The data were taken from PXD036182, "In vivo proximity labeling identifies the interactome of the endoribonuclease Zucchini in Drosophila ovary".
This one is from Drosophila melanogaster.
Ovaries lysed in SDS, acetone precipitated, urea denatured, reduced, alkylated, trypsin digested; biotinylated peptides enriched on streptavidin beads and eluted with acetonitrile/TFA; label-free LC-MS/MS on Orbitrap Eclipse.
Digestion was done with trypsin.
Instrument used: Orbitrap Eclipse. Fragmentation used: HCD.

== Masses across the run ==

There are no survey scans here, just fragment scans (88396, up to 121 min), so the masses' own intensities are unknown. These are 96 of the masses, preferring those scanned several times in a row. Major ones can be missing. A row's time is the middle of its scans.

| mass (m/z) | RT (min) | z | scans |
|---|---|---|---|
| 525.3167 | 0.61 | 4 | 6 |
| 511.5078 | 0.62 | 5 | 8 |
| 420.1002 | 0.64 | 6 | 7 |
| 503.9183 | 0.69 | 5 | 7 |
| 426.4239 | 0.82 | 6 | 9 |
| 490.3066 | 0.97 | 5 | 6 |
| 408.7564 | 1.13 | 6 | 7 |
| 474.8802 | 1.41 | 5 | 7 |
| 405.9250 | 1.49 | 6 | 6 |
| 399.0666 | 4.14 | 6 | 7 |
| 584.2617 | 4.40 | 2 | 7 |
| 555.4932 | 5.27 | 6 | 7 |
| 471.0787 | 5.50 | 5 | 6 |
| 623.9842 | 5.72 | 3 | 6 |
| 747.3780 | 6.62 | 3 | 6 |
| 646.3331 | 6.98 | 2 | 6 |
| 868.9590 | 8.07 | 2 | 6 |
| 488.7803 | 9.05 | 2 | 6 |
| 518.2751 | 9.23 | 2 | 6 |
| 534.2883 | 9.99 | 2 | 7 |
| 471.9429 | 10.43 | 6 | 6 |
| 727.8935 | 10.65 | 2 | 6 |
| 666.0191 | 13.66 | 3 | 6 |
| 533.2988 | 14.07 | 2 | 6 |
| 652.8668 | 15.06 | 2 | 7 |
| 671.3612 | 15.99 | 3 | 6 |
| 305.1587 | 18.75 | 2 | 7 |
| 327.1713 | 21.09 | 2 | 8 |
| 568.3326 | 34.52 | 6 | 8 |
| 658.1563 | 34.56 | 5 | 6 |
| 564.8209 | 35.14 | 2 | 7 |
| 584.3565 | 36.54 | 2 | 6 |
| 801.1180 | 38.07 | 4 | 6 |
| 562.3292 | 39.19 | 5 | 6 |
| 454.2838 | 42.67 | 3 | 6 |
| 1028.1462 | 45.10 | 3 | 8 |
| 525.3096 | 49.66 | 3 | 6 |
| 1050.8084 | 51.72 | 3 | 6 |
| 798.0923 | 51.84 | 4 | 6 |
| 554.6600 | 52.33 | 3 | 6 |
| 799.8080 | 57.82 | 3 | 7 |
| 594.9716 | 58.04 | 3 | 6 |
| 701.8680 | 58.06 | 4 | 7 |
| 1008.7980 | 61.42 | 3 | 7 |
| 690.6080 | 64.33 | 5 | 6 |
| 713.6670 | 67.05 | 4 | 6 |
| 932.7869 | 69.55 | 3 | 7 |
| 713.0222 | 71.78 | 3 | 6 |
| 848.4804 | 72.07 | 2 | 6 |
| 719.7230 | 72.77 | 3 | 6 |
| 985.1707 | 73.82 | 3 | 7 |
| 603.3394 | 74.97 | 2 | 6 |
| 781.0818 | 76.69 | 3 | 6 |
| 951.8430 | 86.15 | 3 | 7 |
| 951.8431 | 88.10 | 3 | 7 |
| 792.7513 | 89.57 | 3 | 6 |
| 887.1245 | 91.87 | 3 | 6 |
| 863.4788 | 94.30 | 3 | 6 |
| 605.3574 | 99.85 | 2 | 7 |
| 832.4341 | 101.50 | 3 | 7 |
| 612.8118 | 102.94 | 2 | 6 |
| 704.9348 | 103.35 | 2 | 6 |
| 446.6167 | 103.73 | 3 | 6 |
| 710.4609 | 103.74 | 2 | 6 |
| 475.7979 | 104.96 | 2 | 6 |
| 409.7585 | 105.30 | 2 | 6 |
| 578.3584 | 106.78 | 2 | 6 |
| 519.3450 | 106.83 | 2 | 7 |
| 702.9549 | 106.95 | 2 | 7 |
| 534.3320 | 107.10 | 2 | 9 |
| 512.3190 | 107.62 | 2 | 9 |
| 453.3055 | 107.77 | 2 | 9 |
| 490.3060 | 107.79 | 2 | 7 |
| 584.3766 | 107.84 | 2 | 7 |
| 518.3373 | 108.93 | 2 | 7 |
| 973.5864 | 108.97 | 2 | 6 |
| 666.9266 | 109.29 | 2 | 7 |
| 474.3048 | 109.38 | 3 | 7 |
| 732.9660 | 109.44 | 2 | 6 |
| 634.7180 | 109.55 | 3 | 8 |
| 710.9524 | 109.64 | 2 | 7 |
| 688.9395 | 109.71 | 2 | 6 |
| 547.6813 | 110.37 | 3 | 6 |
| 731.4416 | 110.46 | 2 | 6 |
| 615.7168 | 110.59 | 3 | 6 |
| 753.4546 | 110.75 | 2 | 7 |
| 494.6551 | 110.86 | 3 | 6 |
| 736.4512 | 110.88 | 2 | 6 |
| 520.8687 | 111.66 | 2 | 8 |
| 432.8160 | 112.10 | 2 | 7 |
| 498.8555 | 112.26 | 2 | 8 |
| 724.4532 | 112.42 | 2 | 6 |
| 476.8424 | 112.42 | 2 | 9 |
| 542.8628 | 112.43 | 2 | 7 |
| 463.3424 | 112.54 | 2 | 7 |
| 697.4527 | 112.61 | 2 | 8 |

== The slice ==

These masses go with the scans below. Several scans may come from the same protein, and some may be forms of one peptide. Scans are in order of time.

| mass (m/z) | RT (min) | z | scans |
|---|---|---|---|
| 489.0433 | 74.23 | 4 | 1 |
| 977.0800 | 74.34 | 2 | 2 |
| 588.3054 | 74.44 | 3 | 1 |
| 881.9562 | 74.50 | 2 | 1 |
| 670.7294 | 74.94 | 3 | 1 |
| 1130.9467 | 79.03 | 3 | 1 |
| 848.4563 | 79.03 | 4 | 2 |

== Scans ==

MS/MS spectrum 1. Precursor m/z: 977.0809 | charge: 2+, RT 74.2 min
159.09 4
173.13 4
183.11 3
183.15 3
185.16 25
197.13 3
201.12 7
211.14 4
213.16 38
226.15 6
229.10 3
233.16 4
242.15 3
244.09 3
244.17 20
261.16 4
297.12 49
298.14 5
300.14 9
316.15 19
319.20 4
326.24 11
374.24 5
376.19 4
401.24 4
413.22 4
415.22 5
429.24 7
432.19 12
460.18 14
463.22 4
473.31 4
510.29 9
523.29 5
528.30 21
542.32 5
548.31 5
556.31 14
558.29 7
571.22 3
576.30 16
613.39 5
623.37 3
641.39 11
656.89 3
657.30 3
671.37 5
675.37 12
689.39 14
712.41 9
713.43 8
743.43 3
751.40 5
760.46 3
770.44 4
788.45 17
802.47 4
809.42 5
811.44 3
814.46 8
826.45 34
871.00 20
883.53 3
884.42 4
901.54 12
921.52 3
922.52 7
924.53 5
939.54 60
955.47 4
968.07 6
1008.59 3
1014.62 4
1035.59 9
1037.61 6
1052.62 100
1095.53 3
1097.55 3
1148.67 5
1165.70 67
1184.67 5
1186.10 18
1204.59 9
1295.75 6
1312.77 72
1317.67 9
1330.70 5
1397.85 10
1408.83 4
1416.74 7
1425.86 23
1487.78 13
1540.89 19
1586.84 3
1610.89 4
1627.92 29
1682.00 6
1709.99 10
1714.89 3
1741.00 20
Peak labels:
y2 +PK 244.17
y5 +PNT 556.31
y6 +R 712.41
y7 +N 826.45
y8 +I 939.54
y9 +I 1052.62
y10 +I 1165.70
y11 +F 1312.77
y11^2 656.89
y12 +L 1425.86
y12^2 713.43
y13 +D 1540.89
y14 +S 1627.92
y14^2 814.46
y15 +L 1741.00
y15^2 871.00
b2 +LV 213.16
b3 +L 326.24
b5 +SD 528.30
b6 +L 641.39
b7 +F 788.45
b8 +I 901.54
b9 +I 1014.62
b12 +INR 1397.85
b15 +PNT 1709.99
y2-H2O 226.15
y7-NH3 809.42
y8-NH3 922.52
y9-NH3 1035.59
y10-NH3 1148.67
y11-NH3 1295.75
y12-NH3 1408.83
y14-NH3 1610.89
b5-H2O 510.29
b6-H2O 623.37
b7-H2O 770.44
b8-H2O 883.53
a2 185.16
a6 613.39
a7 760.46
a15 1682.00
precursor-H2O^2 968.07
internal LS-CO 173.13
internal LS-H2O 183.11
internal LS 201.12
internal LF-CO 233.16
internal LF 261.16
internal LSD-H2O 298.14
internal LSD 316.15
internal LFI 374.24
internal DLF 376.19
internal VLSD 415.22
internal LSDL 429.24
internal SDLF 463.22
Putative peptide: LVLSDLFIIINRPNTPK
Probability: 0.99
Source protein: Transportin-1 (Tnpo, Q86PD5)

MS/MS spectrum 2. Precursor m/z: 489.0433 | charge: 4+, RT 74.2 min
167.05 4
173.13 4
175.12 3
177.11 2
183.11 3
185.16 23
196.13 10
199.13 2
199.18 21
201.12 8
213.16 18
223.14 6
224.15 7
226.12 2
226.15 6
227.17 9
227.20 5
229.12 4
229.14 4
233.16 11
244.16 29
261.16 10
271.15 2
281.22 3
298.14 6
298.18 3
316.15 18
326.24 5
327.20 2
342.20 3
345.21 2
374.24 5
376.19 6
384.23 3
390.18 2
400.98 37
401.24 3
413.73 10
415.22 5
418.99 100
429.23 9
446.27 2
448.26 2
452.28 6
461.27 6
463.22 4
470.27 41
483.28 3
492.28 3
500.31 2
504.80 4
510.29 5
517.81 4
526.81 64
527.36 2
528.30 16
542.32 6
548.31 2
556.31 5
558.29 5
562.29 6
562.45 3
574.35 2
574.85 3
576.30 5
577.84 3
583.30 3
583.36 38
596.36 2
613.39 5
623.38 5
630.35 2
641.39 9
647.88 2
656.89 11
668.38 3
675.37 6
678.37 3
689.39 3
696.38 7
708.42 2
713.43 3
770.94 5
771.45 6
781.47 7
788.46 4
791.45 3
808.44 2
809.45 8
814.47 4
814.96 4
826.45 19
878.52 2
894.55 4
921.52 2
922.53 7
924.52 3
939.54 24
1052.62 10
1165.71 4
Same neutral mass as scan 1, at another charge and at about the same time. Recurring here: that scan's y5, y7, y8, y9, y10, y11^2, y12^2 and y14^2.
Peak labels:
y2 +PK 244.16
y3 +T 345.21
y5 +PN 556.31
y7 +NR 826.45
y7^2 413.73
y8 +I 939.54
y8^2 470.27
y9 +I 1052.62
y9^2 526.81
y10 +I 1165.71
y10^2 583.36
y11^2 +F 656.89
y12^2 +L 713.43
y13^2 +D 770.94
y14^2 +S 814.47
b2 +LV 213.16
b3 +L 326.24
b5 +SD 528.30
b6 +L 641.39
b7 +F 788.46
y2-H2O 226.15
y3-H2O 327.20
y7-H2O 808.44
y8-H2O 921.52
y8-H2O^2 461.27
y9-H2O^2 517.81
y10-H2O^2 574.35
y10-NH3^2 574.85
y11-H2O^2 647.88
b5-H2O 510.29
b6-H2O 623.38
a2 185.16
a5 500.31
a6 613.39
internal LS-CO 173.13
internal LS-H2O 183.11
internal II-CO 199.18
internal LS 201.12
internal II 227.17
internal DL 229.12
internal LF-CO 233.16
internal LF 261.16
internal NR 271.15
internal LSD-H2O 298.14
internal LSD 316.15
internal LFI 374.24
internal DLF 376.19
internal INR 384.23
internal VLSD 415.22
internal LSDL 429.23
internal SDLF 463.22
y13^2+i 771.45
y14^2+i 814.96
Putative peptide: LVLSDLFIIINRPNTPK
Probability: 0.99
Source protein: Transportin-1 (Tnpo, Q86PD5)

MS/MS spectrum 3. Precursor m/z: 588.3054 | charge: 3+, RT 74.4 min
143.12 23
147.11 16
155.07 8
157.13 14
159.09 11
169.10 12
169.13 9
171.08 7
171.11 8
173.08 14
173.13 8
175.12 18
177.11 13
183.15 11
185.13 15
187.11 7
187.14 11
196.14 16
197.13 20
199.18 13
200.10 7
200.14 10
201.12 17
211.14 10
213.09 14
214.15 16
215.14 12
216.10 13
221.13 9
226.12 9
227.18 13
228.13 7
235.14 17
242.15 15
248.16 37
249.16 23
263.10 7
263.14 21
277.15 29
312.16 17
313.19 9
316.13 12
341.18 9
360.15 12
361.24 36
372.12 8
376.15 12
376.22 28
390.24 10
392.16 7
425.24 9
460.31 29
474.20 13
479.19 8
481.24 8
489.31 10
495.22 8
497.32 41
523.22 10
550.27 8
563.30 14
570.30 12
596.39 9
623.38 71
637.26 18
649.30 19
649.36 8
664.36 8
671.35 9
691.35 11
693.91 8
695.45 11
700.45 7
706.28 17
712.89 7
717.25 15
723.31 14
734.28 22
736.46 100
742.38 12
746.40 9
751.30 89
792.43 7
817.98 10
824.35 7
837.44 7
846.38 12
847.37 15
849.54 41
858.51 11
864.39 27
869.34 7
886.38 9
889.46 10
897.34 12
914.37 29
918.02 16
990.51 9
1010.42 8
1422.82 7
Peak labels:
y1 +K 147.11
y2 +T 248.16
y3 +L 361.24
y4 +V 460.31
y5 +Y 623.38
y6 +I 736.46
y7 +L 849.54
b4 523.22
b5 +N 637.26
b6 +N 751.30
b7 +Y 914.37
b6-NH3 734.28
b7-NH3 897.34
b8-NH3 1010.42
a4 495.22
a6 723.31
internal PDF 360.15
internal IYV 376.22
internal YLI 390.24
internal NNY 392.16
internal PDFN 474.20
internal LIYV 489.31
Putative peptide: YPDFNNYLIYVLTK
Probability: 0.99
Source protein: Transportin-1 (Tnpo, Q86PD5)

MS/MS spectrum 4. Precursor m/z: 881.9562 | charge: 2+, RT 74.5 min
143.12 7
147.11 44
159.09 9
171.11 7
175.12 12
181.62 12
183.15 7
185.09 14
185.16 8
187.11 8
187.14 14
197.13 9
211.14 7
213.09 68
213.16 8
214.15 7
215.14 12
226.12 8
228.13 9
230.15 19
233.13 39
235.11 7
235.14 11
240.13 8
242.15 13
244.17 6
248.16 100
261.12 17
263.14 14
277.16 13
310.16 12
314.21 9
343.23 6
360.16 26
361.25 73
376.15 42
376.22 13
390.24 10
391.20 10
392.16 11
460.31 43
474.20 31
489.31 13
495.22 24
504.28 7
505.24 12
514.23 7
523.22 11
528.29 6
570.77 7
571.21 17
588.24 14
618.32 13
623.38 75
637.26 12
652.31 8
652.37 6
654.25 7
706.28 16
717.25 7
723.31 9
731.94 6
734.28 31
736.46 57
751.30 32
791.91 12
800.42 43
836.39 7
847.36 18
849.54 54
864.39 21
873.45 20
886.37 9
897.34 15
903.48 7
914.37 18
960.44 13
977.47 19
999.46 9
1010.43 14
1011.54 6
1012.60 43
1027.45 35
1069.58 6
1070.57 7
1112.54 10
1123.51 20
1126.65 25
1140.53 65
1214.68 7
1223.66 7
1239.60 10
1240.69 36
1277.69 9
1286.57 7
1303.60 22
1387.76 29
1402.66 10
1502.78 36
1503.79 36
The same neutral mass as scan 3, in a different charge state and at about the same time. Shared peaks include scan 3's b7, y1, y2, y3, y4, y5, y6 and y7.
Peak labels:
y1 +K 147.11
y2 +T 248.16
y3 +L 361.25
y4 +V 460.31
y5 +Y 623.38
y6 +I 736.46
y7 +L 849.54
y8 +Y 1012.60
y9 +N 1126.65
y10 +N 1240.69
y11 +F 1387.76
y12 +D 1502.78
y13^2 +P 800.42
b2 +YP 261.12
b3 +D 376.15
b4 +F 523.22
b5 +N 637.26
b6 +N 751.30
b7 +Y 914.37
b8 +L 1027.45
b9 +I 1140.53
b10 +Y 1303.60
b11 +V 1402.66
y2-H2O 230.15
y3-H2O 343.23
y10-NH3 1223.66
y13-NH3^2 791.91
b6-NH3 734.28
b7-NH3 897.34
b8-NH3 1010.43
b9-NH3 1123.51
b10-NH3 1286.57
a2 233.13
a4 495.22
a6 723.31
a7 886.37
a8 999.46
a9 1112.54
precursor-NH3^2 873.45
internal PD-CO 185.09
internal VL-CO 185.16
internal LT-CO 187.14
internal LT-H2O 197.13
internal PD 213.09
internal VL 213.16
internal LT 215.14
internal YV-CO 235.14
internal YV 263.14
internal YL 277.16
internal VLT 314.21
internal PDF 360.16
internal IYV 376.22
internal YLI 390.24
internal NYL 391.20
internal NNY 392.16
internal PDFN 474.20
internal LIYV 489.31
internal NYLI 504.28
internal NNYL 505.24
internal PDFNN 588.24
y12+i 1503.79
Putative peptide: YPDFNNYLIYVLTK
Probability: 0.99
Source protein: Transportin-1 (Tnpo, Q86PD5)

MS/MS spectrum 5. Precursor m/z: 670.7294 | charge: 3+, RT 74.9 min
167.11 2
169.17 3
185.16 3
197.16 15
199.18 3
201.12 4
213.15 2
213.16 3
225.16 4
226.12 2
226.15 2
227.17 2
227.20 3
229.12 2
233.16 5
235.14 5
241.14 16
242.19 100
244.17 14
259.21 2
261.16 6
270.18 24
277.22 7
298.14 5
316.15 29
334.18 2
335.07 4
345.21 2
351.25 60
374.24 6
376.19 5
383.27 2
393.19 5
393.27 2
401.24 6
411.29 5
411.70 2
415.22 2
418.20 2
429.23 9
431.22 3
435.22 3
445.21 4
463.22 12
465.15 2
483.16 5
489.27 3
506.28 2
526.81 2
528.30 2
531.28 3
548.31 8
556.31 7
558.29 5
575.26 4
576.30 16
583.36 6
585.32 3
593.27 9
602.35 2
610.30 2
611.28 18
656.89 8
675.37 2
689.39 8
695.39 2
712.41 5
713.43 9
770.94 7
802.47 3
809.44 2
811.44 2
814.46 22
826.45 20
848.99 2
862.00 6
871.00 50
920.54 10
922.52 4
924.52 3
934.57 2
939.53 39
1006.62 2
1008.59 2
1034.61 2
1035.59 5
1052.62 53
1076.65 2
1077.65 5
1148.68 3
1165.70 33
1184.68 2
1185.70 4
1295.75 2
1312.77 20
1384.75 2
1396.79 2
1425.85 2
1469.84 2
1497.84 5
Against scan 1, this peptide measures about 57.02 Da heavier. Recurring here: scan 1's y9, y10, y11, y11^2, y12, y12^2, y14^2 and y15^2. Shifted by that mass: scan 1's b2 to 270.18, b3 to 383.27.
Peak labels:
y2 +PK 244.17
y3 +T 345.21
y5 +PN 556.31
y6 +R 712.41
y7 +N 826.45
y8 +I 939.53
y9 +I 1052.62
y9^2 526.81
y10 +I 1165.70
y10^2 583.36
y11 +F 1312.77
y11^2 656.89
y12 +L 1425.85
y12^2 713.43
y13^2 +D 770.94
y14^2 +S 814.46
y15^2 +L 871.00
y16^2 +V 920.54
b2 +(cam)-LV 270.18
b3 +L 383.27
y2-H2O 226.15
y6-NH3 695.39
y8-NH3 922.52
y9-H2O 1034.61
y9-NH3 1035.59
y10-NH3 1148.68
y11-NH3 1295.75
y15-H2O^2 862.00
a2 242.19
internal VL-CO 185.16
internal II-CO 199.18
internal LS 201.12
internal VL 213.16
internal II 227.17
internal DL 229.12
internal LF-CO 233.16
internal LF 261.16
internal LSD-H2O 298.14
internal LSD 316.15
internal LFI 374.24
internal DLF 376.19
internal VLSD 415.22
internal LSDL 429.23
internal SDLF 463.22
internal DLFI 489.27
Putative peptide: (cam)-LVLSDLFIIINRPNTPK
Probability: 0.80
Source protein: Transportin-1 (Tnpo, Q86PD5), if the peptide is right

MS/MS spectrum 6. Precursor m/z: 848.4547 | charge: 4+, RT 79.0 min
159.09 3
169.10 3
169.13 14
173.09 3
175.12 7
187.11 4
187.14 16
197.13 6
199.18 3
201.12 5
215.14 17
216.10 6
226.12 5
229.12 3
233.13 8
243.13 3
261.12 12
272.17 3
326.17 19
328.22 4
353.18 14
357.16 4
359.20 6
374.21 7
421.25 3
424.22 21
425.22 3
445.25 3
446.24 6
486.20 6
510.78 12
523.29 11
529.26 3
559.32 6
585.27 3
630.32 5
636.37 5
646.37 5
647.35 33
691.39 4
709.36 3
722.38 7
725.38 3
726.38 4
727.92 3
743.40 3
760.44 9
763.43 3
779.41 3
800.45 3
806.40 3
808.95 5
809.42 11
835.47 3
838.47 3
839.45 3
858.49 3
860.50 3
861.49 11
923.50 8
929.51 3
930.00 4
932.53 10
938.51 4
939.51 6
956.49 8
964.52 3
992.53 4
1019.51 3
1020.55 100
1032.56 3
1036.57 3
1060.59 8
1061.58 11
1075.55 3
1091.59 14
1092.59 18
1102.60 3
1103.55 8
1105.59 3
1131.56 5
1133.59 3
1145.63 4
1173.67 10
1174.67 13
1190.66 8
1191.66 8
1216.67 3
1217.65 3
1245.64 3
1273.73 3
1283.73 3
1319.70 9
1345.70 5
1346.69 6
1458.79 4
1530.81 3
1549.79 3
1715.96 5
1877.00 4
Peak labels:
y1 +R 175.12
y3 +FV 421.25
y5 +PE 647.35
y6 +L 760.44
y7 +Y 923.50
y8 +P 1020.55
y8^2 510.78
y9 +A 1091.59
y10 +V 1190.66
y11 +E 1319.70
y21^2 1217.65
b2 +TL 215.14
b3 +L 328.22
b7 743.40
b12 1283.73
b15^2 +LGY 808.95
b16 +V 1715.96
b16^2 858.49
b17^2 +C(cam) 938.51
b19^2 +PV 1036.57
y5-NH3 630.32
y26-H2O^2 1458.79
b2-H2O 197.13
b7-H2O 725.38
b8-H2O 838.47
b8-NH3 839.45
b9-H2O 939.51
b15-NH3^2 800.45
b17-H2O^2 929.51
a2 187.14
internal AP 169.10
internal TA 173.09
internal VE-CO 201.12
internal NT 216.10
internal VE 229.12
internal PY-CO 233.13
internal LE 243.13
internal PY 261.12
internal PVE 326.17
internal VC(cam)P 357.16
internal PYL 374.21
internal APYL 445.25
internal C(cam)PVE 486.20
b17-H2O^2+i 930.00
y9+i 1092.59
y10+i 1191.66
Putative peptide: TLLENTAITIGRLGYVC(cam)PVEVAPYLPEFVR
Probability: 0.99
Source protein: Transportin-1 (Tnpo, Q86PD5)

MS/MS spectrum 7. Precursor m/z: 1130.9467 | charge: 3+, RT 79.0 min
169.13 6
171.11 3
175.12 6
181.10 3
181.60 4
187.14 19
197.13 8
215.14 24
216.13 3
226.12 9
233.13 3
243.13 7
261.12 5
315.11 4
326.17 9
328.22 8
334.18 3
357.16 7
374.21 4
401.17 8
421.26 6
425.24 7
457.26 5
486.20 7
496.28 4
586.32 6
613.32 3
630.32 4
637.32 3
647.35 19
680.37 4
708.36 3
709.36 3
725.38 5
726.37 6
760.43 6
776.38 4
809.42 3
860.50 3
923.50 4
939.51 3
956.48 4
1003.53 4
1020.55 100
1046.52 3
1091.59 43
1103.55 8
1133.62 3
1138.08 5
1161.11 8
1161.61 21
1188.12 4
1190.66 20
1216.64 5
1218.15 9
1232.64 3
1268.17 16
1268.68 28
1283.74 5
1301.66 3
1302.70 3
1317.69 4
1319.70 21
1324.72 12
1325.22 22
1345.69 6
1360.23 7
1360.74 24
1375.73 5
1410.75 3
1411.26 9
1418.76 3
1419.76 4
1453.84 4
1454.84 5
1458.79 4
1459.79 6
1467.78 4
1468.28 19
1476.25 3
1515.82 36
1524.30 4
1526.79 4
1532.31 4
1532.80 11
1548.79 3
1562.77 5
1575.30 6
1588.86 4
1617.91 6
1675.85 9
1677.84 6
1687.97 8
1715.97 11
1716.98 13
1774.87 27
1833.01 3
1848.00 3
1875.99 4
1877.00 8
The same neutral mass as scan 6, at another charge and at about the same time. The peaks in common include that scan's y3, y5, y6, y7, y8, y9, y10 and y11.
Peak labels:
y1 +R 175.12
y3 +FV 421.26
y5 +PE 647.35
y6 +L 760.43
y7 +Y 923.50
y8 +P 1020.55
y9 +A 1091.59
y10 +V 1190.66
y11 +E 1319.70
y12 +V 1418.76
y13 +P 1515.82
y14 +C(cam) 1675.85
y20^2 1161.11
y22^2 +TI 1268.17
y23^2 +I 1324.72
y24^2 +A 1360.23
y25^2 +T 1410.75
y26^2 +N 1467.78
y27^2 +E 1532.31
b2 +TL 215.14
b3 +L 328.22
b4 +E 457.26
b12 1283.74
b14 +LG 1453.84
b16 +YV 1715.97
b17 +C(cam) 1875.99
y5-NH3 630.32
y8-NH3 1003.53
b2-H2O 197.13
b7-H2O 725.38
b7-NH3 726.37
b9-H2O 939.51
a2 187.14
a16 1687.97
a17 1848.00
internal IG 171.11
internal PY-CO 233.13
internal LE 243.13
internal PY 261.12
internal PVE 326.17
internal LGY 334.18
internal VC(cam)P 357.16
internal PYL 374.21
internal PVEV 425.24
internal C(cam)PVE 486.20
internal PVEVA 496.28
y22^2+i 1268.68
y23^2+i 1325.22
y25^2+i 1411.26
y12+i 1419.76
b14+i 1454.84
y27^2+i 1532.80
b16+i 1716.98
b17+i 1877.00
Putative peptide: TLLENTAITIGRLGYVC(cam)PVEVAPYLPEFVR
Probability: 0.99
Source protein: Transportin-1 (Tnpo, Q86PD5)
Likely also present: ATAPTSDVLYVALTSKPDGTSTLFFSYLSSPR [z=3] - y7 809.42, y9 1103.55, y10 1216.64, b13 1302.70, y11 1317.69, y16 1774.87

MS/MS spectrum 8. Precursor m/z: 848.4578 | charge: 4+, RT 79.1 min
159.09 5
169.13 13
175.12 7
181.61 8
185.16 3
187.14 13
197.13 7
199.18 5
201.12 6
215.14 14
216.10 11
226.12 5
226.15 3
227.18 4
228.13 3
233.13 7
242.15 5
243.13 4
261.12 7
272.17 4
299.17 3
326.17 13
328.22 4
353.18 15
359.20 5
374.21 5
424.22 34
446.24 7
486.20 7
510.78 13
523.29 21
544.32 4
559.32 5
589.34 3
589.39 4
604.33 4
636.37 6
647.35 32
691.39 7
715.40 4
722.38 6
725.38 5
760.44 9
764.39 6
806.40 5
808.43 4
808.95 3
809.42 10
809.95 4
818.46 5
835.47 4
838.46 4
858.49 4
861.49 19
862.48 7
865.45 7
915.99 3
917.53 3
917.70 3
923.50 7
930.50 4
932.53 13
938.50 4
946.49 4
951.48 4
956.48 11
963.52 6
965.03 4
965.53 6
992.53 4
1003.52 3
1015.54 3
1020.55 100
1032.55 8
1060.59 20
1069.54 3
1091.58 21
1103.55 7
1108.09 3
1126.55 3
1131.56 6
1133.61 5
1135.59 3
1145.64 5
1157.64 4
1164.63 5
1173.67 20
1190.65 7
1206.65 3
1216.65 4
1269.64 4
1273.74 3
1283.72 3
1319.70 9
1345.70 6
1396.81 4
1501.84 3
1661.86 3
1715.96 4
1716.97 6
Same precursor as scan 6 and at about the same time. Shared peaks include that scan's y5, y6, y7, y8, y8^2, y9, y10 and y11.
Peak labels:
y1 +R 175.12
y5 647.35
y6 +L 760.44
y7 +Y 923.50
y8 +P 1020.55
y8^2 510.78
y9 +A 1091.58
y10 +V 1190.65
y11 +E 1319.70
b2 +TL 215.14
b3 +L 328.22
b12 1283.72
b13 +L 1396.81
b15^2 +GY 808.95
b16 +V 1715.96
b16^2 858.49
b17^2 +C(cam) 938.50
y8-NH3 1003.52
b2-H2O 197.13
b7-H2O 725.38
b8-H2O 838.46
a2 187.14
internal PVE 326.17
internal PYL 374.21
internal C(cam)PVE 486.20
b16+i 1716.97
Putative peptide: TLLENTAITIGRLGYVC(cam)PVEVAPYLPEFVR
Probability: 0.99
Source protein: Transportin-1 (Tnpo, Q86PD5)

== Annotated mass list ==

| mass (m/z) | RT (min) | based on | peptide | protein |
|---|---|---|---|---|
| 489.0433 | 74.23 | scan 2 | LVLSDLFIIINRPNTPK | Tnpo |
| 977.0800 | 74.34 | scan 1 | LVLSDLFIIINRPNTPK | Tnpo |
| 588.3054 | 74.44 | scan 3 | YPDFNNYLIYVLTK | Tnpo |
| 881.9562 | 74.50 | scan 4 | YPDFNNYLIYVLTK | Tnpo |
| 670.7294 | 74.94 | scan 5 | (cam)-LVLSDLFIIINRPNTPK (uncertain) | Tnpo, if the peptide is right |
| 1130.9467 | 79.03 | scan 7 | TLLENTAITIGRLGYVC(cam)PVEVAPYLPEFVR | Tnpo |
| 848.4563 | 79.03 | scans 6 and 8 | TLLENTAITIGRLGYVC(cam)PVEVAPYLPEFVR | Tnpo |

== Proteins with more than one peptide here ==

- Scans 1, 2, 3, 4, 6, 7 and 8: 3 peptides of Transportin-1 (Tnpo, Q86PD5). These scans cover residues 41-54 and 752-798 of its 893 residues. Scan 5 may belong here too.